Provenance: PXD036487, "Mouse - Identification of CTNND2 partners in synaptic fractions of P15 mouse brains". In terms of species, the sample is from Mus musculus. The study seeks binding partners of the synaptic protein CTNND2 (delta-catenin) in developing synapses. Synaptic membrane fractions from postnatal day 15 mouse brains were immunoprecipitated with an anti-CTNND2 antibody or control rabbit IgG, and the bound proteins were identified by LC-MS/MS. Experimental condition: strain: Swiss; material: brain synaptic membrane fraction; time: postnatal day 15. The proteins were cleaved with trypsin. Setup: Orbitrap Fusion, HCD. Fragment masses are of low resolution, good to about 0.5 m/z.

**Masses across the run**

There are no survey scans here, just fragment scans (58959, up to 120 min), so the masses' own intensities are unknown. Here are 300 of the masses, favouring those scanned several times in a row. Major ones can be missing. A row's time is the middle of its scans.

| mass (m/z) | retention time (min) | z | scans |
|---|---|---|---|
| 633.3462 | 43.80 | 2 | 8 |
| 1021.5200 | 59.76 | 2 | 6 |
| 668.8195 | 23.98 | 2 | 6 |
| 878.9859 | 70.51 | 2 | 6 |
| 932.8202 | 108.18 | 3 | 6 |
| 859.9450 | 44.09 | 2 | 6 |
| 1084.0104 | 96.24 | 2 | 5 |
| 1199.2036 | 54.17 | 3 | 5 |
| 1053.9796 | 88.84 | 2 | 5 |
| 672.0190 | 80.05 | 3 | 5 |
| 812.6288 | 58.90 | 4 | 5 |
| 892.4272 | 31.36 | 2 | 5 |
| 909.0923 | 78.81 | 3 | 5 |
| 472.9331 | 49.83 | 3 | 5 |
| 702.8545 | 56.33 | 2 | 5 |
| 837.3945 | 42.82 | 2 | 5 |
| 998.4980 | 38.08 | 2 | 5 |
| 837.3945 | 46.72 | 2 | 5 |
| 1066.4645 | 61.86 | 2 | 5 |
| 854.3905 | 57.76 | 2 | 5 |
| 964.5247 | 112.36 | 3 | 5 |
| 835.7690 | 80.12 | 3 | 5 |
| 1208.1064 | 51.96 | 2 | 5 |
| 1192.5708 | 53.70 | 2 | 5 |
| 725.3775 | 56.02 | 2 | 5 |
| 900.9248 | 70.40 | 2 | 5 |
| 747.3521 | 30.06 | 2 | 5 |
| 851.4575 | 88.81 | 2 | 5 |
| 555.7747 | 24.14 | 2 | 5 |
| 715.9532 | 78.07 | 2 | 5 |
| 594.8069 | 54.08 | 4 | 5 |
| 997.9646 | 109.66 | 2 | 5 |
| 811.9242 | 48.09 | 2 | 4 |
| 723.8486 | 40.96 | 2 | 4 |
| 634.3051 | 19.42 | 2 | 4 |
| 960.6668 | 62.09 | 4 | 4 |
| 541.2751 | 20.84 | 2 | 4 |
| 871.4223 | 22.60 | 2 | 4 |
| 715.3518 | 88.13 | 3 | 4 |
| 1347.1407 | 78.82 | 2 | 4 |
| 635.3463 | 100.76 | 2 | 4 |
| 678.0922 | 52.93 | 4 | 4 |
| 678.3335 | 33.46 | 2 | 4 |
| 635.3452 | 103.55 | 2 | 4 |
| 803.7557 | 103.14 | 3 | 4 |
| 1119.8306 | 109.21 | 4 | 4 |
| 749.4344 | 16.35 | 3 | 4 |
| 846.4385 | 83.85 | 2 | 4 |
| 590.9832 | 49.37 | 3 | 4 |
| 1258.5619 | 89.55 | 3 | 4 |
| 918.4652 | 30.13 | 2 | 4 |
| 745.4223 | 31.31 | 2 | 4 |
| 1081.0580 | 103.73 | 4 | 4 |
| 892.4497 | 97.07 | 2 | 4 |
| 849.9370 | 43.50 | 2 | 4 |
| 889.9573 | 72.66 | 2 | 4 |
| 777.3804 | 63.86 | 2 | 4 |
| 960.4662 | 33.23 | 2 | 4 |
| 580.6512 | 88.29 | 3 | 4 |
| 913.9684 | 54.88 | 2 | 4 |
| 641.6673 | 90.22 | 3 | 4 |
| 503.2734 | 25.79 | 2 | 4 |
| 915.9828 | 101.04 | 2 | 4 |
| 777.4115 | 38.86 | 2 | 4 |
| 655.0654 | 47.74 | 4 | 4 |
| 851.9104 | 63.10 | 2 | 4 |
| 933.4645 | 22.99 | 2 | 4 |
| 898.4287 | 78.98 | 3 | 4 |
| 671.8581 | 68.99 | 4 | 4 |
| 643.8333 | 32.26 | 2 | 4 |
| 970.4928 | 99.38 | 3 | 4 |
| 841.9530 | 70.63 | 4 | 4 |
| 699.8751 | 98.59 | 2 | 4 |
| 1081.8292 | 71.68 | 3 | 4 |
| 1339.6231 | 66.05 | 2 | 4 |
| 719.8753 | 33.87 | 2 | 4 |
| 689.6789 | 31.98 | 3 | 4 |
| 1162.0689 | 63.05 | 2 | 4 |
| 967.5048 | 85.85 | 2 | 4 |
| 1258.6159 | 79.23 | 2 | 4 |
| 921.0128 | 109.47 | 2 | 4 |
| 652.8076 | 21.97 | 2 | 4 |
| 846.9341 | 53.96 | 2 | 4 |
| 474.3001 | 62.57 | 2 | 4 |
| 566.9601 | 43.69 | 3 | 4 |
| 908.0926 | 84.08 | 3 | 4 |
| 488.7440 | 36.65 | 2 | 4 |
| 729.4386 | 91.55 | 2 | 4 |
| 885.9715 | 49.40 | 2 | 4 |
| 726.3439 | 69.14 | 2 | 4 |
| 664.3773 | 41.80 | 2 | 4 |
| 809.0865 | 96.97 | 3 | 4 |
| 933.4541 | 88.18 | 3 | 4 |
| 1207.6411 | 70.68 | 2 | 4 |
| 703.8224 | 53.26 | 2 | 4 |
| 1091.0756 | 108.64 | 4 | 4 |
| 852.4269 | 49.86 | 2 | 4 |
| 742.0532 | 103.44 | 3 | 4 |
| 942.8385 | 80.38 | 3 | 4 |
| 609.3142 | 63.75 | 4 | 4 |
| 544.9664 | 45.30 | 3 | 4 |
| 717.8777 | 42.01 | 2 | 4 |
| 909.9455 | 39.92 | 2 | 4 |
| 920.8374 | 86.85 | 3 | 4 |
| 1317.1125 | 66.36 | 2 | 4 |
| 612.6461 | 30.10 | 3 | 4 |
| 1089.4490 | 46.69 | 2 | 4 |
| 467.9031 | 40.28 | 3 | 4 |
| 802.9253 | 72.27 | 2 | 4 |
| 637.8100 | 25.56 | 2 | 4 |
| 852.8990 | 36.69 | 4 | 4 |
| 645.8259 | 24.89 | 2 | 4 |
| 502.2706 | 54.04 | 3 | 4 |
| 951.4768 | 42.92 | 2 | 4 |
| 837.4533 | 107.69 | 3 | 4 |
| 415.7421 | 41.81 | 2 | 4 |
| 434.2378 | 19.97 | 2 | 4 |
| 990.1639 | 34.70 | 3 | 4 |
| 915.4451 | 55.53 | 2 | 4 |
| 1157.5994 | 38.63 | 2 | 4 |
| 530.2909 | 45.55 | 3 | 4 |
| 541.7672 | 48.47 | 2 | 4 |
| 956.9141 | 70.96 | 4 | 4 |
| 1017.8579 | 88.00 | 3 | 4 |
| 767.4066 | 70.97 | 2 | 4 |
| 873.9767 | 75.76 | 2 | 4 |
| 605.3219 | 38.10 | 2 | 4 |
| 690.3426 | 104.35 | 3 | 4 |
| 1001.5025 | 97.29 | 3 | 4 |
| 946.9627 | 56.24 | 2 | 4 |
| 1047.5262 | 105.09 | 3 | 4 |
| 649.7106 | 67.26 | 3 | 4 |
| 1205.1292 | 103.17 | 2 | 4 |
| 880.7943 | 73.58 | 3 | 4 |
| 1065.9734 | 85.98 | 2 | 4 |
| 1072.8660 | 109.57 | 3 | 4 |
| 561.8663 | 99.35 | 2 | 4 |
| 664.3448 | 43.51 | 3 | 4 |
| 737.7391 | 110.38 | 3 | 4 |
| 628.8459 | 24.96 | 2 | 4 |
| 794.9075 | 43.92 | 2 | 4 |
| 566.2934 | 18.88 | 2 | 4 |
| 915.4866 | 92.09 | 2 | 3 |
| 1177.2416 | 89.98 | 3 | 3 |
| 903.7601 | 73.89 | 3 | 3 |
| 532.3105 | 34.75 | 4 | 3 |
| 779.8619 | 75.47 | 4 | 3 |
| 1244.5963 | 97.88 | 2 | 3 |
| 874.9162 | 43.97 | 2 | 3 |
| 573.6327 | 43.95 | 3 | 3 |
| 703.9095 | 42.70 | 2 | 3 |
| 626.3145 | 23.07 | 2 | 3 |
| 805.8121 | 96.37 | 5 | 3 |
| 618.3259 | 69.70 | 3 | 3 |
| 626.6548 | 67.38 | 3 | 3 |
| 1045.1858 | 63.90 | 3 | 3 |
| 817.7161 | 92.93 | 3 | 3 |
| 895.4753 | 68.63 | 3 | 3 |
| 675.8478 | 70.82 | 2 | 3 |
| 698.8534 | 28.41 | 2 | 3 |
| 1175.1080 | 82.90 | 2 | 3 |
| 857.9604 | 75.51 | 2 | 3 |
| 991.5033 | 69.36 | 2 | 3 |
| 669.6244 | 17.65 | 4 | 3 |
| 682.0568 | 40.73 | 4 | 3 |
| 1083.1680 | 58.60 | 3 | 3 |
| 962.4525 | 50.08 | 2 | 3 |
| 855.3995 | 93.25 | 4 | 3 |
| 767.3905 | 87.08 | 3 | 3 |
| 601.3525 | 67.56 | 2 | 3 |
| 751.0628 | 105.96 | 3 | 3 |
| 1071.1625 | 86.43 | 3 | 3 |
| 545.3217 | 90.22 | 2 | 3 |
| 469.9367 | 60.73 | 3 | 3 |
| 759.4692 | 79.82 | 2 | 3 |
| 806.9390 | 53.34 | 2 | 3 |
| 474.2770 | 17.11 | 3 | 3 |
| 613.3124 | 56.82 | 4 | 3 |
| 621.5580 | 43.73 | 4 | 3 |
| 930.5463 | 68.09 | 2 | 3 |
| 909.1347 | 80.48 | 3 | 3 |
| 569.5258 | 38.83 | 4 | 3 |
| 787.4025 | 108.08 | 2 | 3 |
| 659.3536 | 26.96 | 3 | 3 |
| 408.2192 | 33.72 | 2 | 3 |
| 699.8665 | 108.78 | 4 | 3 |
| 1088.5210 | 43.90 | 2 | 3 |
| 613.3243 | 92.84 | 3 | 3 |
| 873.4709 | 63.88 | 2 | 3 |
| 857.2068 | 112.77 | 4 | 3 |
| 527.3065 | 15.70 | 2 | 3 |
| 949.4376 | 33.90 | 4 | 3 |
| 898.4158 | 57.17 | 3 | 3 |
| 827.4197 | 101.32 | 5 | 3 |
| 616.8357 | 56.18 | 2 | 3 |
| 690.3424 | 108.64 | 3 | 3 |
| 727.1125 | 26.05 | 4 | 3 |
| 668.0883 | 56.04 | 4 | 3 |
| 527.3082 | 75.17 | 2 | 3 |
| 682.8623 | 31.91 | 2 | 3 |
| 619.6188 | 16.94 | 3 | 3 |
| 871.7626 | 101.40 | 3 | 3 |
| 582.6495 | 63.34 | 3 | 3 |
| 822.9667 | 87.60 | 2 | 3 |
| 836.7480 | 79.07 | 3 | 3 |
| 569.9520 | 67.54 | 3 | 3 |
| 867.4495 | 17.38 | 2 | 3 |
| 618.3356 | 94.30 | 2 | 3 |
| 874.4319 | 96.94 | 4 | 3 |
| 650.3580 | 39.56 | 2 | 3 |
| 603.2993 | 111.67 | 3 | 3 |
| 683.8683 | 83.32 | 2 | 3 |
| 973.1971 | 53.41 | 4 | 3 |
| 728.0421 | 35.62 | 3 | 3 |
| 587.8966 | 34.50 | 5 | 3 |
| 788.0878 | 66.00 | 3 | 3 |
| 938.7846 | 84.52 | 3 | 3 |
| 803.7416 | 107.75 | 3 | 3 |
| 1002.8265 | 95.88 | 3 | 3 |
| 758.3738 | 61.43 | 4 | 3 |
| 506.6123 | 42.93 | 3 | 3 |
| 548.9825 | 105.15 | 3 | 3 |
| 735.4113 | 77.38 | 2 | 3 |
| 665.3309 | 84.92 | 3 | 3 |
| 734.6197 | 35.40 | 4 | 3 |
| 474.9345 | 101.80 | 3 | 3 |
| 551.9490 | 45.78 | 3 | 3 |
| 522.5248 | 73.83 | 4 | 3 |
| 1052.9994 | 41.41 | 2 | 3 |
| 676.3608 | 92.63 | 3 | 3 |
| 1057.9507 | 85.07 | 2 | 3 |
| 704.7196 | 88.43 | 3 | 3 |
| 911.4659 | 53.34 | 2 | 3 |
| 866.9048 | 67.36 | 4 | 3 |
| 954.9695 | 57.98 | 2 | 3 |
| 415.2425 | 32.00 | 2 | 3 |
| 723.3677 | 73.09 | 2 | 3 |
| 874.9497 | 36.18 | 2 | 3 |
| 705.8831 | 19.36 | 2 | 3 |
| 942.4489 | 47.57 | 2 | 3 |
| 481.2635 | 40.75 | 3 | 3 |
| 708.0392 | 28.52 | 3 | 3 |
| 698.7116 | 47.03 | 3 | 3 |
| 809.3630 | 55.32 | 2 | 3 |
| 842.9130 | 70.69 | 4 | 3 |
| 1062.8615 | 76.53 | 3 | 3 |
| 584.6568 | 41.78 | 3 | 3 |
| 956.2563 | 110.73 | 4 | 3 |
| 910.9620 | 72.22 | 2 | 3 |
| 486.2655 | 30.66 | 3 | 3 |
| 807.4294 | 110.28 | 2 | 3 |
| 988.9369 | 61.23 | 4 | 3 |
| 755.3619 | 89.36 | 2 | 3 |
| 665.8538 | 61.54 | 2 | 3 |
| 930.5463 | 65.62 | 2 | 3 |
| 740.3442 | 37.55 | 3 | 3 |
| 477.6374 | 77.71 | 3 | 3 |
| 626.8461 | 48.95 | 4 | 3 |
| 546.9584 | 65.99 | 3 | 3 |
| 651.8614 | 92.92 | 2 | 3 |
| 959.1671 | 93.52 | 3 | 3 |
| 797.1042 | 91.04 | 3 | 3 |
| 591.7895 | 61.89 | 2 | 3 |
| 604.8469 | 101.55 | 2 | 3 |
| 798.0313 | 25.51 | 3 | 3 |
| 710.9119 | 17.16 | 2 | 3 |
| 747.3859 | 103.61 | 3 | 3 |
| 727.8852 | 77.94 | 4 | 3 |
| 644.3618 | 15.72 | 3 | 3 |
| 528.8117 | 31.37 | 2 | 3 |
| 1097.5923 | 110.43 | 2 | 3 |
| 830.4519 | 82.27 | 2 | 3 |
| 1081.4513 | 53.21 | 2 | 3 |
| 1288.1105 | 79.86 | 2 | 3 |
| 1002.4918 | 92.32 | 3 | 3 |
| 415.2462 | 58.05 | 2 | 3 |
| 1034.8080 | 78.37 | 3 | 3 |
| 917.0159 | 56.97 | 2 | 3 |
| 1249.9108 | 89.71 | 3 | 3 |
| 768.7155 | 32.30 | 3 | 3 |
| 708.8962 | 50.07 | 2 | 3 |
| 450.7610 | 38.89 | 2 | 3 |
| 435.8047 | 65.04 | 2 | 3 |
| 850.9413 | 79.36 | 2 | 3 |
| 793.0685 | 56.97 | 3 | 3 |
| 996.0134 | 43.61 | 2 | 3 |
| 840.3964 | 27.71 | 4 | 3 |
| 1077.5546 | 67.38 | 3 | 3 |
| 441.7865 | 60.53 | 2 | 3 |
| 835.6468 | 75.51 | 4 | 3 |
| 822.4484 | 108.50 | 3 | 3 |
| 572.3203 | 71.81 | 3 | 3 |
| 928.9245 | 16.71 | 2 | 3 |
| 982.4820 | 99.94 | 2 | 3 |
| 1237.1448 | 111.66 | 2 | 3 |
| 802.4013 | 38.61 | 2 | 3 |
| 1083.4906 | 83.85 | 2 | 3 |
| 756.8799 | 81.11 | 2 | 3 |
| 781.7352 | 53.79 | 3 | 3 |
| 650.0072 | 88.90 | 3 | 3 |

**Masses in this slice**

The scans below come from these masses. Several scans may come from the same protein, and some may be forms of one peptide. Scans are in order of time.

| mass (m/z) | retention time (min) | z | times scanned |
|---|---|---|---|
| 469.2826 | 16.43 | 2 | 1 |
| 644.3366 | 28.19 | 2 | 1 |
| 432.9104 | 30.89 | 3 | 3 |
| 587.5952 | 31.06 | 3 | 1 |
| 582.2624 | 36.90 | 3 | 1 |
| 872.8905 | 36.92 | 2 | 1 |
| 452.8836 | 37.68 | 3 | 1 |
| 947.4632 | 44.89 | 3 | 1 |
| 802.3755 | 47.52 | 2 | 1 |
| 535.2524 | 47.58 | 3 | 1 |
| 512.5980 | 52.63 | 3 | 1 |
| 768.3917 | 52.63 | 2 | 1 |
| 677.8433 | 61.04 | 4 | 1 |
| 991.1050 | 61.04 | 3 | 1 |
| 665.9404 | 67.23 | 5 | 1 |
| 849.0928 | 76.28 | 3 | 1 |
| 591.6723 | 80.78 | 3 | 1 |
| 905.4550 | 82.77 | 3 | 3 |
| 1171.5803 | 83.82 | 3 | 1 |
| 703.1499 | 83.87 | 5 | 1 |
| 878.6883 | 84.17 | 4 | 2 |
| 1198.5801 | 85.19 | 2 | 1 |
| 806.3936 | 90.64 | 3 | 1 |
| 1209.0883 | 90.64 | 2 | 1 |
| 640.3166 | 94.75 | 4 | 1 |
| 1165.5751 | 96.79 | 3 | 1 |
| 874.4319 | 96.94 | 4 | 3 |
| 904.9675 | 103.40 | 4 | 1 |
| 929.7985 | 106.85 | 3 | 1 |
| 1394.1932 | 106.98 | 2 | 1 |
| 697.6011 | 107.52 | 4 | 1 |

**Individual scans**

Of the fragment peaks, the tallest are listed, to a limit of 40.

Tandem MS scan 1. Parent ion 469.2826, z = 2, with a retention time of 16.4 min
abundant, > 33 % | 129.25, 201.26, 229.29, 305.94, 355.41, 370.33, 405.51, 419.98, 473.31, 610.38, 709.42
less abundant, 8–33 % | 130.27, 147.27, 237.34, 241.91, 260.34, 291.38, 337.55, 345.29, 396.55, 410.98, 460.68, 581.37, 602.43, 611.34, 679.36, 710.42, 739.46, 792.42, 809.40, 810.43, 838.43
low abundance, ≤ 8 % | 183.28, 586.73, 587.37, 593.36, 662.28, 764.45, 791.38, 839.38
Ion assignments:
y1 +K 147.27
y4 +GLR 473.31
y4^2 237.34
y5 +H 610.38
y5^2 305.94
y6 +V 709.42
y6^2 355.41
y7 +E 838.43
y7^2 419.98
b2 +VE 229.29
b7 791.38
y5-NH3 593.36
y7-H2O^2 410.98
a2 201.26
y5 isotope 611.34
y6 isotope 710.42
y7 isotope 839.38
Top candidate: VEVHGLRK (prob. 98%)
From: WD repeat-containing protein 81 (Wdr81, Q5ND34)

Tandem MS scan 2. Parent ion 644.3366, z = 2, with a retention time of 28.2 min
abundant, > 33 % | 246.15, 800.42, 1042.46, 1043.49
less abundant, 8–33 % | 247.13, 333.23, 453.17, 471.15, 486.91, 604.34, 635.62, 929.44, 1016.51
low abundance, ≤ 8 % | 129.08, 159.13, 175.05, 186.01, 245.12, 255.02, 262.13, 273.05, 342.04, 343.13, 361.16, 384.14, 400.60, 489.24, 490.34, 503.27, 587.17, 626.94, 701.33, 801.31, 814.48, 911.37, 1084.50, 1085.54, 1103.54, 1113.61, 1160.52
Ion assignments:
y1 +R 175.05
y2 +A 246.15
y3 +D 361.16
y6 +LNI 701.33
y8^2 +RD 486.91
b5 587.17
b7 +LN 814.48
b9 +ID 1042.46
b10 +A 1113.61
y9-NH3 1084.50
a2 159.13
a10 1085.54
precursor-H2O^2 635.62
b9 isotope 1043.49
Top candidate: SVERDLNIDAR (prob. 99%)
From: WD repeat-containing protein 81 (Wdr81, Q5ND34)

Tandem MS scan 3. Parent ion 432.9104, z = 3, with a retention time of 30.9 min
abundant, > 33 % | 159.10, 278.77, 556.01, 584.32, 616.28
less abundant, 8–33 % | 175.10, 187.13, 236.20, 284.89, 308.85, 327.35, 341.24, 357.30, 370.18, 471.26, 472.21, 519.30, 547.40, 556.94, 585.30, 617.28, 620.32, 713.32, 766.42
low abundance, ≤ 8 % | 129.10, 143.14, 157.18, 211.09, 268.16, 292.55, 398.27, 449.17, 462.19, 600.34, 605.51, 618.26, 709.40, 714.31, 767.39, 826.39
Ion assignments:
y1 +R 175.10
y3 +WT 462.19
y4 +G 519.30
y5 +P 616.28
y5^2 308.85
y6 +P 713.32
y6^2 357.30
y7 +L 826.39
y9^2 +QR 556.01
y10^2 +V 605.51
b2 +SV 187.13
b4 +QR 471.26
b4^2 236.20
b5 +L 584.32
b5^2 292.55
b6^2 +P 341.24
y1-H2O 157.18
immonium W 159.10
b4 isotope 472.21
b5 isotope 585.30
y5 isotope 617.28
y6 isotope 714.31
Top candidate: SVQRLPPGWTR (prob. 99%)
From: WD repeat-containing protein 81 (Wdr81, Q5ND34)

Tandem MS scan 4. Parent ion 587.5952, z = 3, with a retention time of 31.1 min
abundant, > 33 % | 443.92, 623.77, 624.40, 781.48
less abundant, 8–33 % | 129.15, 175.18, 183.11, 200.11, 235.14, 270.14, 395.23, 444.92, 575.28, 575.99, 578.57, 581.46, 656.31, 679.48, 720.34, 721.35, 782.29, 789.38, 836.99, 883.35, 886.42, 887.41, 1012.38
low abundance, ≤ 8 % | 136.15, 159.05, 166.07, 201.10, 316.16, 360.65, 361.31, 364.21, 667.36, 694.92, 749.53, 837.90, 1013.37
Ion assignments:
y1 +R 175.18
y6 720.34
y6^2 360.65
y7 +Y 883.35
y8 +E 1012.38
y9^2 +H 575.28
y10^2 +P 623.77
y12^2 +WE 781.48
b2 +AQ 200.11
b6 749.53
y11-H2O^2 679.48
b2-NH3 183.11
immonium Y 136.15
immonium W 159.05
y6 isotope 721.35
y8 isotope 1013.37
Top candidate: AQWEPHEYPATM[Oxidation]ER (prob. 99%)
From: WD repeat-containing protein 81 (Wdr81, Q5ND34)

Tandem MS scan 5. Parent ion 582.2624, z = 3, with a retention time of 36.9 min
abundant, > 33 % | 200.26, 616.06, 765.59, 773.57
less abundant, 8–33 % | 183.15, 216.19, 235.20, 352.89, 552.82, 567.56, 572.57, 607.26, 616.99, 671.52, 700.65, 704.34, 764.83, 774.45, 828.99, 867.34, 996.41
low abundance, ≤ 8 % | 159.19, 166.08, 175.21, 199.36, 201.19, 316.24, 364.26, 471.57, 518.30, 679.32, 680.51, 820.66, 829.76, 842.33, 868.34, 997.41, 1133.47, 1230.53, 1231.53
Relative to scan 4, the neutral mass is about 16.00 Da lighter. Shared peaks include scan 4's b2 and y1. Shifted by that mass, divided by the ion's charge: scan 4's y6 to 704.34, y6^2 to 352.89, y7 to 867.34, y8 to 996.41, y9^2 to 567.56.
Ion assignments:
y1 +R 175.21
y5 607.26
y6 +P 704.34
y6^2 352.89
y7 +Y 867.34
y8 +E 996.41
y9 +H 1133.47
y9^2 567.56
y10 +P 1230.53
y10^2 616.06
y11^2 +E 680.51
y12^2 +W 773.57
b2 +AQ 200.26
y4-H2O 518.30
y11-H2O^2 671.52
y12-NH3^2 or y12-H2O^2 764.83
immonium W 159.19
y7 isotope 868.34
y8 isotope 997.41
y10 isotope 1231.53
Top candidate: AQWEPHEYPATMER (prob. 99%)
From: WD repeat-containing protein 81 (Wdr81, Q5ND34)

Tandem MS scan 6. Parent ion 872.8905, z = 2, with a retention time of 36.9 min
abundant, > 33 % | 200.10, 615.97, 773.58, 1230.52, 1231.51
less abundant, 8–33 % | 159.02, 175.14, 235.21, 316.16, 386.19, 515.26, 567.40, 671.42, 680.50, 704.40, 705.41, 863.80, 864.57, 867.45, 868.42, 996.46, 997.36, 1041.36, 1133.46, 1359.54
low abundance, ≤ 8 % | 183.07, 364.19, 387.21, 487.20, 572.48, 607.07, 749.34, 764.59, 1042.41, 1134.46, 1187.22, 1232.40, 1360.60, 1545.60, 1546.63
Same neutral mass as scan 5, at another charge and at about the same time. Shared peaks include that scan's y7, y8, y9, y9^2, y10, y10^2, y11^2 and y12^2.
Ion assignments:
y1 +R 175.14
y6 704.40
y7 +Y 867.45
y8 +E 996.46
y9 +H 1133.46
y9^2 567.40
y10 +P 1230.52
y10^2 615.97
y11 +E 1359.54
y11^2 680.50
y12 +W 1545.60
y12^2 773.58
b2 +AQ 200.10
b3 +W 386.19
b4 +E 515.26
b6 +PH 749.34
b8 +EY 1041.36
y11-H2O^2 671.42
y12-H2O^2 764.59
b2-NH3 183.07
a4 487.20
precursor-H2O^2 863.80
immonium W 159.02
b3 isotope 387.21
y6 isotope 705.41
y7 isotope 868.42
y8 isotope 997.36
b8 isotope 1042.41
y9 isotope 1134.46
y10 isotope 1231.51
y11 isotope 1360.60
y12 isotope 1546.63
Top candidate: AQWEPHEYPATMER (prob. 99%)
From: WD repeat-containing protein 81 (Wdr81, Q5ND34)

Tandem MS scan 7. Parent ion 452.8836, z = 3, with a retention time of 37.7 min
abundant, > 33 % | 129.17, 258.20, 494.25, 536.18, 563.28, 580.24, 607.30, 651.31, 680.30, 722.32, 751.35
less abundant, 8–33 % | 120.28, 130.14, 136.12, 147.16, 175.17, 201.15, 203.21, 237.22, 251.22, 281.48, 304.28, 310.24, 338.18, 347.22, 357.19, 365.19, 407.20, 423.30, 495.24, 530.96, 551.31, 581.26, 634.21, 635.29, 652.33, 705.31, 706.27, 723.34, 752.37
Ion assignments:
y1 +R 175.17
y2 +Y 338.18
y4 +QN 580.24
y5 +A 651.31
y6 +A 722.32
b3 +FMQ 407.20
b4 +E 536.18
b5 +V 635.29
b6 +A 706.27
y4-NH3 563.28
y6-NH3 705.31
a2 251.22
immonium Y 136.12
y4 isotope 581.26
y5 isotope 652.33
y6 isotope 723.34
Top candidate: FMQEVAAQNYR (prob. 99%)
From: WD repeat-containing protein 81 (Wdr81, Q5ND34)

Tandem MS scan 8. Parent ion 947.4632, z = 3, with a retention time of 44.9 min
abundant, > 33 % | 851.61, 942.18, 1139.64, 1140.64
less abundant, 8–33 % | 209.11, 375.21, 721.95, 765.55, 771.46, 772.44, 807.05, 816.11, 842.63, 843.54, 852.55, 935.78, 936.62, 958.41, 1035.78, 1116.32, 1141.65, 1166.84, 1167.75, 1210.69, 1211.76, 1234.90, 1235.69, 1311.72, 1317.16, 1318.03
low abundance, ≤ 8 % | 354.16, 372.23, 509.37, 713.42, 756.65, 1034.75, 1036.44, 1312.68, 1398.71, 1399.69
Ion assignments:
y3 +SIR 375.21
y7 771.46
y11 1139.64
y12 +A 1210.69
y13 +T 1311.72
y14 +S 1398.71
y18^2 942.18
y20^2 +GQ 1034.75
y21^2 +Y 1116.32
y22^2 +T 1166.84
y23^2 +H 1234.90
b2 +HA 209.11
b3 +Y 372.23
b4 +H 509.37
b8 958.41
b12^2 721.95
b13^2 +S 765.55
b14^2 +T 816.11
b15^2 +A 851.61
b19^2 1035.78
b3-H2O 354.16
b14-H2O^2 807.05
b15-H2O^2 842.63
y7 isotope 772.44
y11 isotope 1140.64
y13 isotope 1312.68
y14 isotope 1399.69
Top candidate: HAYHTYGQPYSHSTAPSALPALDSIR (prob. 90%)
From: WD repeat-containing protein 81 (Wdr81, Q5ND34)

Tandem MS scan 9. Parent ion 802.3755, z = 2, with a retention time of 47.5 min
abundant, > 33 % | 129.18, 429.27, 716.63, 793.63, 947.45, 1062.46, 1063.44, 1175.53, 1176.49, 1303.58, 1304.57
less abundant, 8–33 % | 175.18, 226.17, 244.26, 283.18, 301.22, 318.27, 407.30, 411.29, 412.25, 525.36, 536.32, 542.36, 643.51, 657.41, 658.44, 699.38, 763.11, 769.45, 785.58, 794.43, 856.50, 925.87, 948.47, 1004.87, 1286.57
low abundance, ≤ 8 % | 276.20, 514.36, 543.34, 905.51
Ion assignments:
y1 +R 175.18
y2 +T 276.20
y3 +M 407.30
y4 +E 536.32
y5 +Y 699.38
y7 +FT 947.45
y8 +D 1062.46
y9 +L 1175.53
y10 +Q 1303.58
y11^2 +K 716.63
b3 +GDK 301.22
b4 +Q 429.27
b5 +L 542.36
b6 +D 657.41
b8 +FT 905.51
y10-NH3 1286.57
y10-H2O^2 643.51
b3-H2O 283.18
b4-H2O 411.29
b5-NH3 525.36
a5 514.36
precursor-H2O^2 793.63
b5 isotope 543.34
b6 isotope 658.44
y7 isotope 948.47
y8 isotope 1063.44
y9 isotope 1176.49
y10 isotope 1304.57
Top candidate: GDKQLDFTYEMTR (prob. 99%)
From: WD repeat-containing protein 81 (Wdr81, Q5ND34)

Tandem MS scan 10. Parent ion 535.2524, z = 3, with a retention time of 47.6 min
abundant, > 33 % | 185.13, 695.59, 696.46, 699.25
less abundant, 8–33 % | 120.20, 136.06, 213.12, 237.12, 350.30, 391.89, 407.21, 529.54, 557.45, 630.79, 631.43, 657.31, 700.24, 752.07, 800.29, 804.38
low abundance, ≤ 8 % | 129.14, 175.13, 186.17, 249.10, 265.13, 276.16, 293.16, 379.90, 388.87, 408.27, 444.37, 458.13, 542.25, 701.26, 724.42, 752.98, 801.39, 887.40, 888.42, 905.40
The same neutral mass as scan 9, in a different charge state and at about the same time. Recurring here: scan 9's b5, b6, b8, y1, y2, y3 and y5.
Ion assignments:
y1 +R 175.13
y2 +T 276.16
y3 +M 407.21
y5 +YE 699.25
y5^2 350.30
y6 +T 800.29
b5 542.25
b6 +D 657.31
b7 +F 804.38
b8 +T 905.40
y6-H2O^2 391.89
b8-H2O 887.40
b8-H2O^2 444.37
precursor-H2O^3 529.54
immonium F 120.20
immonium Y 136.06
y3 isotope 408.27
y5 isotope 700.24
y6 isotope 801.39
Top candidate: GDKQLDFTYEMTR (prob. 99%)
From: WD repeat-containing protein 81 (Wdr81, Q5ND34)

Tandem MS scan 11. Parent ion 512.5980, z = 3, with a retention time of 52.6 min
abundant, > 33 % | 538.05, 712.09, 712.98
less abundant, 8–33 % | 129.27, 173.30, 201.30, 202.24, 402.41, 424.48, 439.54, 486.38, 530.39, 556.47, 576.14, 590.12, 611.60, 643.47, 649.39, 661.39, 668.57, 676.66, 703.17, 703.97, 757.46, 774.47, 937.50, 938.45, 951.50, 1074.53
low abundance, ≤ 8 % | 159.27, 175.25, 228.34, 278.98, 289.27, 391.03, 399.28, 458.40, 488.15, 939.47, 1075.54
Ion assignments:
y1 +R 175.25
y2 +N 289.27
y3 +L 402.41
y4 +Q 530.39
y5 +M 661.39
y6 +L 774.47
y7 +Y 937.50
y8 +H 1074.53
y8^2 538.05
y9^2 +F 611.60
y10^2 +N 668.57
y11^2 +S 712.09
b2 +IS 201.30
y5-H2O 643.47
y6-NH3 757.46
y7 isotope 938.45
y8 isotope 1075.54
Top candidate: ISNFHYLMQLNR (prob. 99%)
From: WD repeat-containing protein 81 (Wdr81, Q5ND34)

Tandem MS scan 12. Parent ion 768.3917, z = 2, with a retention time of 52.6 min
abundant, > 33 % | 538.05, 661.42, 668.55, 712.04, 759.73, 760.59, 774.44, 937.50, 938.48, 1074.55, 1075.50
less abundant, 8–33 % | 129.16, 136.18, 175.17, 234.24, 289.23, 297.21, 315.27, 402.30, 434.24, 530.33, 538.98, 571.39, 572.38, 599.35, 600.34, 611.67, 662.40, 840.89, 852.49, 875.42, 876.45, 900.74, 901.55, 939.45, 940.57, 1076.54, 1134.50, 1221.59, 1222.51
Same neutral mass as scan 11, at another charge and at about the same time. Recurring here: scan 11's y5, y6, y7, y8, y8^2, y9^2, y10^2 and y11^2.
Ion assignments:
y1 +R 175.17
y2 +N 289.23
y3 +L 402.30
y4 +Q 530.33
y5 +M 661.42
y6 +L 774.44
y7 +Y 937.50
y8 +H 1074.55
y8^2 538.05
y9 +F 1221.59
y9^2 611.67
y10^2 +N 668.55
y11^2 +S 712.04
b3 +ISN 315.27
b5 +FH 599.35
b7 +YL 875.42
b9 +MQ 1134.50
b3-H2O 297.21
a4 434.24
a5 571.39
precursor-H2O^2 759.73
immonium Y 136.18
b5 isotope 600.34
y5 isotope 662.40
y7 isotope 938.48
y8 isotope 1075.50
y9 isotope 1222.51
Top candidate: ISNFHYLMQLNR (prob. 99%)
From: WD repeat-containing protein 81 (Wdr81, Q5ND34)

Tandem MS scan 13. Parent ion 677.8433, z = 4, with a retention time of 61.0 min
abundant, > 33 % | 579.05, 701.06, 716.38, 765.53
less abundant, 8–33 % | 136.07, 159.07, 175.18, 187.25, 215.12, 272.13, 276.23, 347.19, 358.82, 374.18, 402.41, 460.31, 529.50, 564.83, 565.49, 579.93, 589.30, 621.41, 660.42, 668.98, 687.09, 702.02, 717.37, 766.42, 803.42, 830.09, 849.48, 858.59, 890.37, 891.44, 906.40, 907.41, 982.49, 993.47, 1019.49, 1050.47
Ion assignments:
y1 +R 175.18
y2 +T 276.23
y6 716.38
y6^2 358.82
y7 +S 803.42
y7^2 402.41
y8 +C 906.40
y9 +S 993.47
y10 +G 1050.47
b10^2 529.50
b11^2 +V 579.05
b13^2 +PF 701.06
b14^2 +E 765.53
b15^2 +E 830.09
b16^2 +G 858.59
b9-H2O 982.49
b16-H2O^2 849.48
immonium Y 136.07
y6 isotope 717.37
Top candidate: RRLSYPLGGGVPFEEGSCSPETLTR (prob. 90%)
From: WD repeat-containing protein 81 (Wdr81, Q5ND34)

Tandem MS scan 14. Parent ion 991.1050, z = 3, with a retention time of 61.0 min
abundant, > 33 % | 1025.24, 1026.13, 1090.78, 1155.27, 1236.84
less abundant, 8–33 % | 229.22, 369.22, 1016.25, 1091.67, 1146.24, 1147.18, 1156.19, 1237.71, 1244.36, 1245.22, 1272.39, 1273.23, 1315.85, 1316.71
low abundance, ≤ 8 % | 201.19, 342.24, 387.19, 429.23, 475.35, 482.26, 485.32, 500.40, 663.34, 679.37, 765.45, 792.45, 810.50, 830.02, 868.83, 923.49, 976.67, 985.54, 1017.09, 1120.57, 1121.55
Ion assignments:
y5 475.35
y11 1120.57
y19^2 1025.24
y20^2 +M 1090.78
y21^2 +E 1155.27
y22^2 +Y 1236.84
y23^2 +A 1272.39
y24^2 +S 1315.85
b2 +LD 229.22
b3 +L 342.24
b4 +S 429.23
b5 +A 500.40
b6 +Y 663.34
b7 +E 792.45
b8 +M 923.49
y19-H2O^2 1016.25
y21-H2O^2 1146.24
b5-H2O 482.26
a2 201.19
Top candidate: LDLSAYEMPSEDENQEGSEEKN[Deamidated]GTGIK (prob. 80%)
From: WD repeat-containing protein 81 (Wdr81, Q5ND34), if the peptide is right

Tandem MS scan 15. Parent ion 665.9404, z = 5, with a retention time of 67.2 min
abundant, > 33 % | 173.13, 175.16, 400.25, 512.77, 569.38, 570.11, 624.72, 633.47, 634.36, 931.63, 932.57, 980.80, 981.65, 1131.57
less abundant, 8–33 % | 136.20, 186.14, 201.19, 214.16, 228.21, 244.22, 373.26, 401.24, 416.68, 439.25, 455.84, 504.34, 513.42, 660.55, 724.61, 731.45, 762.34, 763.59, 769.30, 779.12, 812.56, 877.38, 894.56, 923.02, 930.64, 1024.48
Ion assignments:
y1 +R 175.16
y3 +PQ 400.25
y5 +PH 634.36
y6 +Q 762.34
y7 +D 877.38
y7^2 439.25
y8 +F 1024.48
y8^2 512.77
y9^2 +L 569.38
y10^2 +Q 633.47
y16^3 624.72
b2 +NV 214.16
b17^2 931.63
b18^2 +V 980.80
b15-H2O^2 812.56
a2 186.14
immonium Y 136.20
y3 isotope 401.24
Top candidate: NVCLHLVDAHTHLTSYGVVQLFDQPHPQR picked at isotope +1 (prob. 99%)
From: WD repeat-containing protein 81 (Wdr81, Q5ND34)

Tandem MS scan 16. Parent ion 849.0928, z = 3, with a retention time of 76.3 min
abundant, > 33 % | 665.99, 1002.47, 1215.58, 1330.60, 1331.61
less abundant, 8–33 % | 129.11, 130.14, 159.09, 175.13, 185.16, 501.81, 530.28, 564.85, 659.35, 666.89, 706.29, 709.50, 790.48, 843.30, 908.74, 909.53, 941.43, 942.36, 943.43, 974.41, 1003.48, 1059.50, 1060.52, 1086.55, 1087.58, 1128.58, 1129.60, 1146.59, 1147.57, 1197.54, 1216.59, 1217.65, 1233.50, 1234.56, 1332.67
Ion assignments:
y1 +R 175.13
y4 +ELL 530.28
y5 +E 659.35
y6 +M 790.48
y8 +PD 1002.47
y8^2 501.81
y9 +G 1059.50
y10 +S 1146.59
y11 +S 1233.50
y12 +P 1330.60
y12^2 665.99
y13^2 +S 709.50
b11 1128.58
b11^2 564.85
b12 +S 1215.58
precursor-H2O^3 843.30
immonium W 159.09
y8 isotope 1003.48
y9 isotope 1060.52
y10 isotope 1147.57
b12 isotope 1216.59
y11 isotope 1234.56
y12 isotope 1331.61
Top candidate: KVVLTAGSEGWSPSSGPDMEELLR (prob. 99%)
From: WD repeat-containing protein 81 (Wdr81, Q5ND34)

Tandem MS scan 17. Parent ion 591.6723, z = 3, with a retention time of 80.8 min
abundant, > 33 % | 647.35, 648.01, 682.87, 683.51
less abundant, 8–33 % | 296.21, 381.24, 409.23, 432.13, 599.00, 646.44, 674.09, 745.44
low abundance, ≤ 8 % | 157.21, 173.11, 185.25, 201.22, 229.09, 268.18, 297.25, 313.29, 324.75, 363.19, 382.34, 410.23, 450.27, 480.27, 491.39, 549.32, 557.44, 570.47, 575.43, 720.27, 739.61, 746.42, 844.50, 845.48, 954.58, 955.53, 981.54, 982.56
Ion assignments:
y3 +STR 363.19
y5 +LV 575.43
y6 +A 646.44
y7 +V 745.44
y8 +V 844.50
y9 +H 981.54
y9^2 491.39
y11^2 +GT 570.47
y12^2 +G 599.00
y13^2 +P 647.35
y13^3 432.13
y14^2 +A 682.87
y15^2 +L 739.61
b3 +[Gln->pyro-Glu]-QLA 296.21
b4 +L 409.23
b5 +A 480.27
y14-H2O^2 674.09
a3 268.18
a4 381.24
b4 isotope 410.23
y7 isotope 746.42
y8 isotope 845.48
Top candidate: [Gln->pyro-Glu]-QLALAPGGTHVVALVSTR (prob. 99%)
From: WD repeat-containing protein 81 (Wdr81, Q5ND34)

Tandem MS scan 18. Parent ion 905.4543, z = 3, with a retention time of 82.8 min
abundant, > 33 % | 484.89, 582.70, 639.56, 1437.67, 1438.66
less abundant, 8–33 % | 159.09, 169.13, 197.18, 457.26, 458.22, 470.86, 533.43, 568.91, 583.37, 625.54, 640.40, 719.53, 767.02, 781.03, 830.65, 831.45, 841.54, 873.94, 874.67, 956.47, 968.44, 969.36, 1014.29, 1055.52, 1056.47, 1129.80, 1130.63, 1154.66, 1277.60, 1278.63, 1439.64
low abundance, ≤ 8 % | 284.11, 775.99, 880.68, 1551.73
Ion assignments:
y7 841.54
y8 +D 956.47
y9 +V 1055.52
y10 +V 1154.66
y12 +PW 1437.67
y12^2 719.53
y13^2 +L 775.99
y15^2 +PV 873.94
y19^2 1129.80
b4 457.26
b8 968.44
b8^2 484.89
b9^2 +P 533.43
b10^2 +V 582.70
b11 +L 1277.60
b11^2 639.56
b13^2 +PW 781.03
b14^2 +V 830.65
b16^3 +VD 625.54
y13-H2O^2 767.02
immonium W 159.09
b4 isotope 458.22
b8 isotope 969.36
y9 isotope 1056.47
b11 isotope 1278.63
y12 isotope 1438.66
Top candidate: RQGDPNYHPVLPWVVDFTTPYGR (prob. 90%)
From: WD repeat-containing protein 81 (Wdr81, Q5ND34)

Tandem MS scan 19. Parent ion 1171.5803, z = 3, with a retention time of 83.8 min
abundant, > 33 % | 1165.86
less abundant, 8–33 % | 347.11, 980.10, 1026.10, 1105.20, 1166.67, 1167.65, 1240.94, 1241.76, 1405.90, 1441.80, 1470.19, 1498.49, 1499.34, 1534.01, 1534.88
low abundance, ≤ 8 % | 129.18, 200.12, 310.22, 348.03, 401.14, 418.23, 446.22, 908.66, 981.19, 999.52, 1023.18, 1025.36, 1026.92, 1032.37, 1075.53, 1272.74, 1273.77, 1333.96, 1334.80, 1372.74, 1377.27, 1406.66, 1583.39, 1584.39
Ion assignments:
y2 +YK 310.22
y17^2 1025.36
y21^2 1240.94
y23^2 +GE 1333.96
y24^2 +S 1377.27
y25^2 +G 1405.90
y27^2 +GA 1470.19
y28^2 +G 1498.49
y28^3 999.52
y29^2 +A 1534.01
y29^3 1023.18
y30^2 +V 1583.39
y31^3 +F 1105.20
b2 +QA 200.12
b3 +F 347.11
b4 +V 446.22
b12 1032.37
y1-H2O 129.18
a4 418.23
Top candidate: QAFVAGGAGSGEPPHVPHHISDVLSDITYYVYK picked at isotope +1 (prob. 90%)
From: WD repeat-containing protein 81 (Wdr81, Q5ND34)

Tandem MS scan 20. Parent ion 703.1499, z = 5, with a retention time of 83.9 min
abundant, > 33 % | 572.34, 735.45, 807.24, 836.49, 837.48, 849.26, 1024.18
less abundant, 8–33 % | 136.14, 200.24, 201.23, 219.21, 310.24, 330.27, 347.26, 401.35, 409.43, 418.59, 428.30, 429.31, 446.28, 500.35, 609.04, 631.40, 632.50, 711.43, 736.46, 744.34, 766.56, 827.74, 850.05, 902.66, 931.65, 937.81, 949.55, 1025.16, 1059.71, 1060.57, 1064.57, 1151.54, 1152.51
Ion assignments:
y2 +YK 310.24
y3 +V 409.43
y4 +Y 572.34
y5 +Y 735.45
y6 +T 836.49
y7 +I 949.55
y8 +D 1064.57
y9 +S 1151.54
y21^3 827.74
y25^3 937.81
b2 +QA 200.24
b3 +F 347.26
b4 +V 446.28
b7 +AGG 631.40
b18^2 849.26
b3-NH3 330.27
b4-H2O 428.30
b4-NH3 429.31
b5-NH3 500.35
y7-H2O or y25-H2O^3 931.65
immonium Y 136.14
b7 isotope 632.50
y5 isotope 736.46
y6 isotope 837.48
y9 isotope 1152.51
Top candidate: QAFVAGGAGSGEPPHVPHHISDVLSDITYYVYK (prob. 99%)
From: WD repeat-containing protein 81 (Wdr81, Q5ND34)

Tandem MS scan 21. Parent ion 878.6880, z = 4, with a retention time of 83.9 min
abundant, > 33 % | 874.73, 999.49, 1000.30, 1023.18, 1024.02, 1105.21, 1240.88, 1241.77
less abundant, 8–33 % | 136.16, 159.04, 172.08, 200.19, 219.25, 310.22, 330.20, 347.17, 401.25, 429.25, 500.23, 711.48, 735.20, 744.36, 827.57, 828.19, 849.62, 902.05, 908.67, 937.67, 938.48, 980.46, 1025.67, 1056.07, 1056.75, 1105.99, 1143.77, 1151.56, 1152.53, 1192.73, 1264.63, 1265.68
Same neutral mass as scan 20, in a different charge state and at about the same time. The peaks in common include that scan's b2, b3, y2, y5, y9, y21^3 and y25^3.
Ion assignments:
y2 +YK 310.22
y5 +YYV 735.20
y9 1151.56
y10 +L 1264.63
y17^2 1025.67
y19^2 +HV 1143.77
y21^2 +PP 1240.88
y21^3 827.57
y25^3 937.67
y27^3 +GA 980.46
y28^3 +G 999.49
y29^3 +A 1023.18
y30^3 +V 1056.07
y31^3 +F 1105.21
b2 +QA 200.19
b3 +F 347.17
b3-NH3 330.20
b4-NH3 429.25
b5-NH3 500.23
a2 172.08
y15^2 or b19-H2O^2 908.67
immonium Y 136.16
y9 isotope 1152.53
y10 isotope 1265.68
Top candidate: QAFVAGGAGSGEPPHVPHHISDVLSDITYYVYK (prob. 90%)
From: WD repeat-containing protein 81 (Wdr81, Q5ND34)

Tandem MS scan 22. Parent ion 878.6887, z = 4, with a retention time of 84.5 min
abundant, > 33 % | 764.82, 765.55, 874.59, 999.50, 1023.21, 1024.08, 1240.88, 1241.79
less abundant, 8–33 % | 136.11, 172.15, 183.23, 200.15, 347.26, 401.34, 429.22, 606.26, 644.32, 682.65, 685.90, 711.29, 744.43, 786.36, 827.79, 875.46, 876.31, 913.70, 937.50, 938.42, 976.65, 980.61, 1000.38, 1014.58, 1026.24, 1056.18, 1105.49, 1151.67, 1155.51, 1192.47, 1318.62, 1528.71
The same precursor as scan 21. The peaks in common include scan 21's y9, y21^2, y21^3, y25^3, y27^3, y28^3, y29^3 and y30^3.
Ion assignments:
y9 1151.67
y20^2 1192.47
y21^2 +P 1240.88
y21^3 827.79
y25^3 937.50
y27^3 +GA 980.61
y28^3 +G 999.50
y29^3 +A 1023.21
y30^3 +V 1056.18
b2 +QA 200.15
b3 +F 347.26
b2-NH3 183.23
b4-NH3 429.22
b12-H2O 1014.58
a2 172.15
b15^2 or y11^2 682.65
y18-H2O^3 or b22-H2O^3 711.29
precursor-H2O^4 874.59
immonium Y 136.11
Top candidate: QAFVAGGAGSGEPPHVPHHISDVLSDITYYVYK (prob. 90%)
From: WD repeat-containing protein 81 (Wdr81, Q5ND34)

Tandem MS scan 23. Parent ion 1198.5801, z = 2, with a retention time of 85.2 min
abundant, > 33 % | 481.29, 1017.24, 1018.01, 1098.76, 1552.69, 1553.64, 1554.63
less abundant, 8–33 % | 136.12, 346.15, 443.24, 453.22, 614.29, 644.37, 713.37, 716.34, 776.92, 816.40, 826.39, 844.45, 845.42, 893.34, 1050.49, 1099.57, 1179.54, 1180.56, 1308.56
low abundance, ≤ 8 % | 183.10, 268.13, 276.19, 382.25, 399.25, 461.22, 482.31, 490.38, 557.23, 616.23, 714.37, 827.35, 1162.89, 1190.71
Relative to scan 13, the neutral mass is about 312.20 Da lighter. The peaks in common include that scan's y2, y6 and y10.
Ion assignments:
y2 +TR 276.19
y4 +TL 490.38
y6 +PE 716.34
y10 1050.49
y11 +E 1179.54
y12 +E 1308.56
y14 +PF 1552.69
y14^2 776.92
y20^2 1017.24
y21^2 +Y 1098.76
b4 461.22
b9 844.45
b2-H2O 183.10
b3-H2O 346.15
b4-H2O 443.24
b5-NH3 557.23
b6-NH3 614.29
a9 816.40
b9-H2O or y15^2 826.39
immonium Y 136.12
b9 isotope 845.42
y14 isotope 1553.64
Top candidate: LSYPLGGGVPFEEGSCSPETLTR (prob. 99%)
From: WD repeat-containing protein 81 (Wdr81, Q5ND34)

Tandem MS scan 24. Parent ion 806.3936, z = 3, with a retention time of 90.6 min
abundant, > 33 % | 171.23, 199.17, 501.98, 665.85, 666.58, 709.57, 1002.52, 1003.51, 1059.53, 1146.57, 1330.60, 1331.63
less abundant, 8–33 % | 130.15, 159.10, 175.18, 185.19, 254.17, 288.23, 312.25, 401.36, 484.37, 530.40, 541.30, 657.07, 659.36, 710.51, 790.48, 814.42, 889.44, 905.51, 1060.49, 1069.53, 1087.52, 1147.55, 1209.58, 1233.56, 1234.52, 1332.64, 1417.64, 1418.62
Compared with scan 16, the neutral mass is about 128.10 Da lighter. Shared peaks include that scan's y8, y8^2, y9, y10, y11, y12, y12^2 and y13^2. Moved by the same mass: that scan's b12 to 1087.52 (b11 here).
Ion assignments:
y1 +R 175.18
y2 +L 288.23
y3 +L 401.36
y4 +E 530.40
y5 +E 659.36
y6 +M 790.48
y7 +D 905.51
y8 +P 1002.52
y8^2 501.98
y9 +G 1059.53
y10 +S 1146.57
y11 +S 1233.56
y12 +P 1330.60
y12^2 665.85
y13 +S 1417.64
y13^2 709.57
b2 +VV 199.17
b3 +L 312.25
b5 +TA 484.37
b6 +G 541.30
b11 1087.52
y12-H2O^2 657.07
b11-H2O 1069.53
a2 171.23
b9 or b17^2 814.42
immonium W 159.10
y8 isotope 1003.51
y9 isotope 1060.49
y10 isotope 1147.55
y11 isotope 1234.52
y12 isotope 1331.63
y13 isotope 1418.62
Top candidate: VVLTAGSEGWSPSSGPDMEELLR (prob. 99%)
From: WD repeat-containing protein 81 (Wdr81, Q5ND34)

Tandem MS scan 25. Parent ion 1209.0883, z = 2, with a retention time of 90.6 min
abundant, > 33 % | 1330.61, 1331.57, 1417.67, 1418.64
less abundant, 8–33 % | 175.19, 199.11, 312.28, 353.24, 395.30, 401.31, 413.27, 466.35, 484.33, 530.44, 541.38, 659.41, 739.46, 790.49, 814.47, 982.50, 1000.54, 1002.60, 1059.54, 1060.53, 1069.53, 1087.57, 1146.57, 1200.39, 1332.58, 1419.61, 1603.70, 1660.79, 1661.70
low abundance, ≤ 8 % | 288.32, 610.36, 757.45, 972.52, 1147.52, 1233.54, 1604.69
Same neutral mass as scan 24, in a different charge state and at about the same time. The peaks in common include that scan's y5, y6, y8, y9, y10, y11, y12 and y13.
Ion assignments:
y1 +R 175.19
y2 +L 288.32
y3 +L 401.31
y4 +E 530.44
y5 +E 659.41
y6 +M 790.49
y8 +PD 1002.60
y9 +G 1059.54
y10 +S 1146.57
y11 +S 1233.54
y12 +P 1330.61
y13 +S 1417.67
y14 +W 1603.70
y15 +G 1660.79
b2 +VV 199.11
b3 +L 312.28
b4 +T 413.27
b5 +A 484.33
b6 +G 541.38
b8 +SE 757.45
b9 +G 814.47
b10 +W 1000.54
b11 +S 1087.57
b4-H2O 395.30
b5-H2O 466.35
b7-H2O 610.36
b8-H2O 739.46
b10-H2O 982.50
b11-H2O 1069.53
a10 972.52
precursor-H2O^2 1200.39
y9 isotope 1060.53
y10 isotope 1147.52
y12 isotope 1331.57
y13 isotope 1418.64
y14 isotope 1604.69
y15 isotope 1661.70
Top candidate: VVLTAGSEGWSPSSGPDMEELLR (prob. 99%)
From: WD repeat-containing protein 81 (Wdr81, Q5ND34)

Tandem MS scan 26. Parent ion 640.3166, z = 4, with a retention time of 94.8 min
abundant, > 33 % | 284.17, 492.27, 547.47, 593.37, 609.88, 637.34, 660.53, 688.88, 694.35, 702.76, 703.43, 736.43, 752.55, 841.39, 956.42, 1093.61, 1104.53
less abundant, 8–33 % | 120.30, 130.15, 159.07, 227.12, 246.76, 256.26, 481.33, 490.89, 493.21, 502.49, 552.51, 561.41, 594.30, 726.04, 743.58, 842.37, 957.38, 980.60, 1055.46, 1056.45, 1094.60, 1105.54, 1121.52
Relative to scan 18, the neutral mass is about 156.10 Da lighter. The peaks in common include that scan's y7, y8 and y9. Moved by the same mass, divided by the ion's charge: scan 18's b11 to 1121.52 (b10 here), b11^2 to 561.41 (b10^2 here), b13^2 to 702.76 (b12^2 here), b14^2 to 752.55 (b13^2 here).
Ion assignments:
y4 492.27
y4^2 246.76
y5 +T 593.37
y6 +T 694.35
y7 +F 841.39
y8 +D 956.42
y9 +V 1055.46
b10 1121.52
b10^2 561.41
b11^2 +P 609.88
b12^2 +W 702.76
b13^2 +V 752.55
b10-NH3 1104.53
b13-H2O^2 743.58
immonium W 159.07
y4 isotope 493.21
y5 isotope 594.30
y8 isotope 957.38
y9 isotope 1056.45
b10-NH3 isotope 1105.54
Top candidate: QGDPNYHPVLPWVVDFTTPYGR (prob. 90%)
From: WD repeat-containing protein 81 (Wdr81, Q5ND34)

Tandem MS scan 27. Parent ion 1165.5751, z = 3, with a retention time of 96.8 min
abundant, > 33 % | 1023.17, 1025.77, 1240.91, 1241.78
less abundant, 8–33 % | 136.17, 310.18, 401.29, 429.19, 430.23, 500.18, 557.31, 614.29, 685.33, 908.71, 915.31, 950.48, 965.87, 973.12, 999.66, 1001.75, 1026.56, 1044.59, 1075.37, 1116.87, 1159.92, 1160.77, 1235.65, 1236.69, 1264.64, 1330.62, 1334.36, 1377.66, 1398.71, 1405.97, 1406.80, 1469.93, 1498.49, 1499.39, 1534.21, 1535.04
Against scan 20, the neutral mass is about 17.01 Da lighter. Recurring here: that scan's y2. Shifted by that mass: that scan's b4 to 429.19, b7 to 614.29.
Ion assignments:
y2 +YK 310.18
y10 1264.64
y17^2 1025.77
y18^2 +V 1075.37
y21^2 +PPH 1240.91
y24^2 +SGE 1377.66
y25^2 +G 1405.97
y27^2 +GA 1469.93
y28^2 +G 1498.49
y29^2 +A 1534.21
y29^3 1023.17
b4 429.19
b5 +A 500.18
b6 +G 557.31
b7 +G 614.29
b8 +A 685.33
b20^2 965.87
b27^2 1330.62
b32^3 1116.87
a4 401.29
y15^2 or b19^2 908.71
precursor-H2O^3 1159.92
immonium Y 136.17
Top candidate: [Gln->pyro-Glu]-QAFVAGGAGSGEPPHVPHHISDVLSDITYYVYK (prob. 90%)
From: WD repeat-containing protein 81 (Wdr81, Q5ND34)

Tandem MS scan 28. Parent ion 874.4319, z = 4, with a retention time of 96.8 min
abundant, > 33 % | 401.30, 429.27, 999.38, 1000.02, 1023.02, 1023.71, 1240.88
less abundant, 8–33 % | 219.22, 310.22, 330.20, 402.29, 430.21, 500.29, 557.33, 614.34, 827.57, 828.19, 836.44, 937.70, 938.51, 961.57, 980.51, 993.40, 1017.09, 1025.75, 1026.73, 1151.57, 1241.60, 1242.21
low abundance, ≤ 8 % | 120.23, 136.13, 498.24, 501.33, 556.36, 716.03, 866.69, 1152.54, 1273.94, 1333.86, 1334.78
Same neutral mass as scan 27, in a different charge state and at about the same time. Recurring here: scan 27's b4, b5, b6, b7, y2, y17^2, y21^2 and y29^3.
Ion assignments:
y2 +YK 310.22
y6 836.44
y9 +SDI 1151.57
y17^2 1025.75
y21^2 1240.88
y21^3 827.57
y23^2 +GE 1333.86
y25^3 +GS 937.70
y26^3 +A 961.57
y27^3 +G 980.51
y28^3 +G 999.38
y29^3 +A 1023.02
b3 +[Gln->pyro-Glu]-QAF 330.20
b4 +V 429.27
b5 +A 500.29
b6 +G 557.33
b7 +G 614.34
b26^2 1273.94
b21-H2O^2 1000.02
a4 401.30
immonium F 120.23
immonium Y 136.13
b4 isotope 430.21
b5 isotope 501.33
y9 isotope 1152.54
Top candidate: [Gln->pyro-Glu]-QAFVAGGAGSGEPPHVPHHISDVLSDITYYVYK (prob. 90%)
From: WD repeat-containing protein 81 (Wdr81, Q5ND34)

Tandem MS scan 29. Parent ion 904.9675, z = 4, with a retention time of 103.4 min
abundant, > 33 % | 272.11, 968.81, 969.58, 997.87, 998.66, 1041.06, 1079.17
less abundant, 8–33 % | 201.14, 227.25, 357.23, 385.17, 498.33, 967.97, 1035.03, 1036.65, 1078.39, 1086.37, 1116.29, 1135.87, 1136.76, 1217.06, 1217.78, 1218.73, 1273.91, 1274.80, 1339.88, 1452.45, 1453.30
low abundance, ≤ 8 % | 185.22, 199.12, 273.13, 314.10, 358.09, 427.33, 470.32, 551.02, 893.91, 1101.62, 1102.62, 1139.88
Ion assignments:
y10^2 551.02
y17^2 967.97
y18^2 +H 1036.65
y19^2 +V 1086.37
y20^2 +V 1135.87
y21^2 +Y 1217.06
y22^2 +L 1273.91
y25^2 +PEM 1452.45
y25^3 968.81
y26^3 +S 997.87
y28^3 +LE 1078.39
y29^3 +L 1116.29
y30^3 +A 1139.88
b2 +AE 201.14
b3 +A 272.11
b4 +L 385.17
b5 +L 498.33
b6^2 +E 314.10
b29^3 1101.62
a4 357.23
a5 470.32
Top candidate: AEALLESPEMLYVVHPYVQFSLHDVVTFSPAK (prob. 90%)
From: WD repeat-containing protein 81 (Wdr81, Q5ND34)

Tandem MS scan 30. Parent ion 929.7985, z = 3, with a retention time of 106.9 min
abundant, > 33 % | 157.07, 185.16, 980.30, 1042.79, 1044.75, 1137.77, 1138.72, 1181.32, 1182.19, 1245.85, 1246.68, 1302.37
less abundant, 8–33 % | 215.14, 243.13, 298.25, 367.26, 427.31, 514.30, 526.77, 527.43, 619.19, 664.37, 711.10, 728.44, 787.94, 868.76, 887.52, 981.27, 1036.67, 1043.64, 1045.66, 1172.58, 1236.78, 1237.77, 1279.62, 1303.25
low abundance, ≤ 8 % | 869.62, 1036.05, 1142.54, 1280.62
Ion assignments:
y3 +GYK 367.26
y6 +LTF 728.44
y9 +WID 1142.54
y10 +H 1279.62
y16^2 980.30
y17^2 +E 1044.75
y19^2 +SW 1181.32
y19^3 787.94
y20^2 +E 1245.85
y21^2 +L 1302.37
y21^3 868.76
b2 +AL 185.16
b3 +L 298.25
b4 +E 427.31
y20-H2O^2 1236.78
a2 157.07
y4 or b5 514.30
y18^2 or b19^2 1137.77
y10 isotope 1280.62
Top candidate: ALLESWEVSQDLHHWIDLTFGYK (prob. 99%)
From: WD repeat-containing protein 81 (Wdr81, Q5ND34)

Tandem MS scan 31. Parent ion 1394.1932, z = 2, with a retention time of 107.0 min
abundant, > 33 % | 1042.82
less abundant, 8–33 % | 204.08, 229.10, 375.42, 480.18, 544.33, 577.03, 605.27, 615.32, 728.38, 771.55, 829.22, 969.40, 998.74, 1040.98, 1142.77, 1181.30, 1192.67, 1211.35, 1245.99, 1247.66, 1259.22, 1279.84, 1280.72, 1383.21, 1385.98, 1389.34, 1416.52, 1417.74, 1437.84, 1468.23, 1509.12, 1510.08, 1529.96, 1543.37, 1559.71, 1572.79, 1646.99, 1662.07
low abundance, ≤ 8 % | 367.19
The same neutral mass as scan 30, at another charge and at about the same time. Shared peaks include that scan's y3, y6, y9, y10, y19^2 and y20^2.
Ion assignments:
y3 +GYK 367.19
y5 +TF 615.32
y6 +L 728.38
y9 +WID 1142.77
y10 +H 1279.84
y12 +LH 1529.96
y19^2 1181.30
y20^2 +E 1245.99
b13 1509.12
b20^2 1211.35
b13 isotope 1510.08
Top candidate: ALLESWEVSQDLHHWIDLTFGYK (prob. 90%)
From: WD repeat-containing protein 81 (Wdr81, Q5ND34)

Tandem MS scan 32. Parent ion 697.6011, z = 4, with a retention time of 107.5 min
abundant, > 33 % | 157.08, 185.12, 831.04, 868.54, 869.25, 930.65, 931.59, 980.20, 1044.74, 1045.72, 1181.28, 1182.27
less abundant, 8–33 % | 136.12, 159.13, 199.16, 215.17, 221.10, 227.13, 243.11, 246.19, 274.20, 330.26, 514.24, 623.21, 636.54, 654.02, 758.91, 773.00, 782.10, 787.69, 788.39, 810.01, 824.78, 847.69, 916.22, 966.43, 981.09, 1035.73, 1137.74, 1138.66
Same neutral mass as scan 30, at another charge. Recurring here: scan 30's b2, y16^2, y17^2, y19^2 and y21^3.
Ion assignments:
y15^2 930.65
y16^2 +V 980.20
y16^3 654.02
y17^2 +E 1044.74
y19^2 +SW 1181.28
y20^3 +E 831.04
y21^3 +L 868.54
b2 +AL 185.12
y17-H2O^2 1035.73
a2 157.08
y4 or b5 514.24
y18^3 or b19^3 758.91
y18^2 or b19^2 1137.74
immonium Y 136.12
immonium W 159.13
Top candidate: ALLESWEVSQDLHHWIDLTFGYK (prob. 90%)
From: WD repeat-containing protein 81 (Wdr81, Q5ND34)

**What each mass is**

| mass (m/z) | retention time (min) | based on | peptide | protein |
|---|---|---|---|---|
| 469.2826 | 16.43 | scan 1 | VEVHGLRK | Wdr81 |
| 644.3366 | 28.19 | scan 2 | SVERDLNIDAR | Wdr81 |
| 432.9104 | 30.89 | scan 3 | SVQRLPPGWTR | Wdr81 |
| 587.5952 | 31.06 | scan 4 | AQWEPHEYPATM[Oxidation]ER | Wdr81 |
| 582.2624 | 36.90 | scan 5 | AQWEPHEYPATMER | Wdr81 |
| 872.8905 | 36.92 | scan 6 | AQWEPHEYPATMER | Wdr81 |
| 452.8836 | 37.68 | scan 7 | FMQEVAAQNYR | Wdr81 |
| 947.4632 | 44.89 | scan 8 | HAYHTYGQPYSHSTAPSALPALDSIR | Wdr81 |
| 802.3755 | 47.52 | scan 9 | GDKQLDFTYEMTR | Wdr81 |
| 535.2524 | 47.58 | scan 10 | GDKQLDFTYEMTR | Wdr81 |
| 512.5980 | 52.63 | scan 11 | ISNFHYLMQLNR | Wdr81 |
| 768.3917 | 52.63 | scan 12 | ISNFHYLMQLNR | Wdr81 |
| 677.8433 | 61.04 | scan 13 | RRLSYPLGGGVPFEEGSCSPETLTR | Wdr81 |
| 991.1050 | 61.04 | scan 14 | LDLSAYEMPSEDENQEGSEEKN[Deamidated]GTGIK (uncertain) | Wdr81, if the peptide is right |
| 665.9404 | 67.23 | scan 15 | NVCLHLVDAHTHLTSYGVVQLFDQPHPQR picked at isotope +1 | Wdr81 |
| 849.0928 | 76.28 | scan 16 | KVVLTAGSEGWSPSSGPDMEELLR | Wdr81 |
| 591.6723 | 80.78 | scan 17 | [Gln->pyro-Glu]-QLALAPGGTHVVALVSTR | Wdr81 |
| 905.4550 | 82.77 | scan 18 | RQGDPNYHPVLPWVVDFTTPYGR | Wdr81 |
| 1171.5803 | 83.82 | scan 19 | QAFVAGGAGSGEPPHVPHHISDVLSDITYYVYK picked at isotope +1 | Wdr81 |
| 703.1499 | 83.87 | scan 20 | QAFVAGGAGSGEPPHVPHHISDVLSDITYYVYK | Wdr81 |
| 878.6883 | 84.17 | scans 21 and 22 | QAFVAGGAGSGEPPHVPHHISDVLSDITYYVYK | Wdr81 |
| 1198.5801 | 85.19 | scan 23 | LSYPLGGGVPFEEGSCSPETLTR | Wdr81 |
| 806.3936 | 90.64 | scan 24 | VVLTAGSEGWSPSSGPDMEELLR | Wdr81 |
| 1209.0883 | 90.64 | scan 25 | VVLTAGSEGWSPSSGPDMEELLR | Wdr81 |
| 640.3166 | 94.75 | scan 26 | QGDPNYHPVLPWVVDFTTPYGR | Wdr81 |
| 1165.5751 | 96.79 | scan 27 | [Gln->pyro-Glu]-QAFVAGGAGSGEPPHVPHHISDVLSDITYYVYK | Wdr81 |
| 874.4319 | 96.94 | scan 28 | [Gln->pyro-Glu]-QAFVAGGAGSGEPPHVPHHISDVLSDITYYVYK | Wdr81 |
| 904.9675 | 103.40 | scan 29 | AEALLESPEMLYVVHPYVQFSLHDVVTFSPAK | Wdr81 |
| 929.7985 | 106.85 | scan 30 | ALLESWEVSQDLHHWIDLTFGYK | Wdr81 |
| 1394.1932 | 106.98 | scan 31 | ALLESWEVSQDLHHWIDLTFGYK | Wdr81 |
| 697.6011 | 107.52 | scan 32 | ALLESWEVSQDLHHWIDLTFGYK | Wdr81 |

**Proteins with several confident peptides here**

- Scans 1, 2, 3, 4, 5, 6, 7, 8, 9, 10, 11, 12, 13, 15, 16, 17, 18, 19, 20, 21, 22, 23, 24, 25, 26, 27, 28, 29, 30, 31 and 32: 19 peptides of WD repeat-containing protein 81 (Wdr81, Q5ND34). These scans cover residues 9-61, 92-146, 151-176, 219-250, 355-366, 371-393, 407-452, 467-480, 528-550 and 561-589 of its 1934 residues. Scan 14 may belong here too.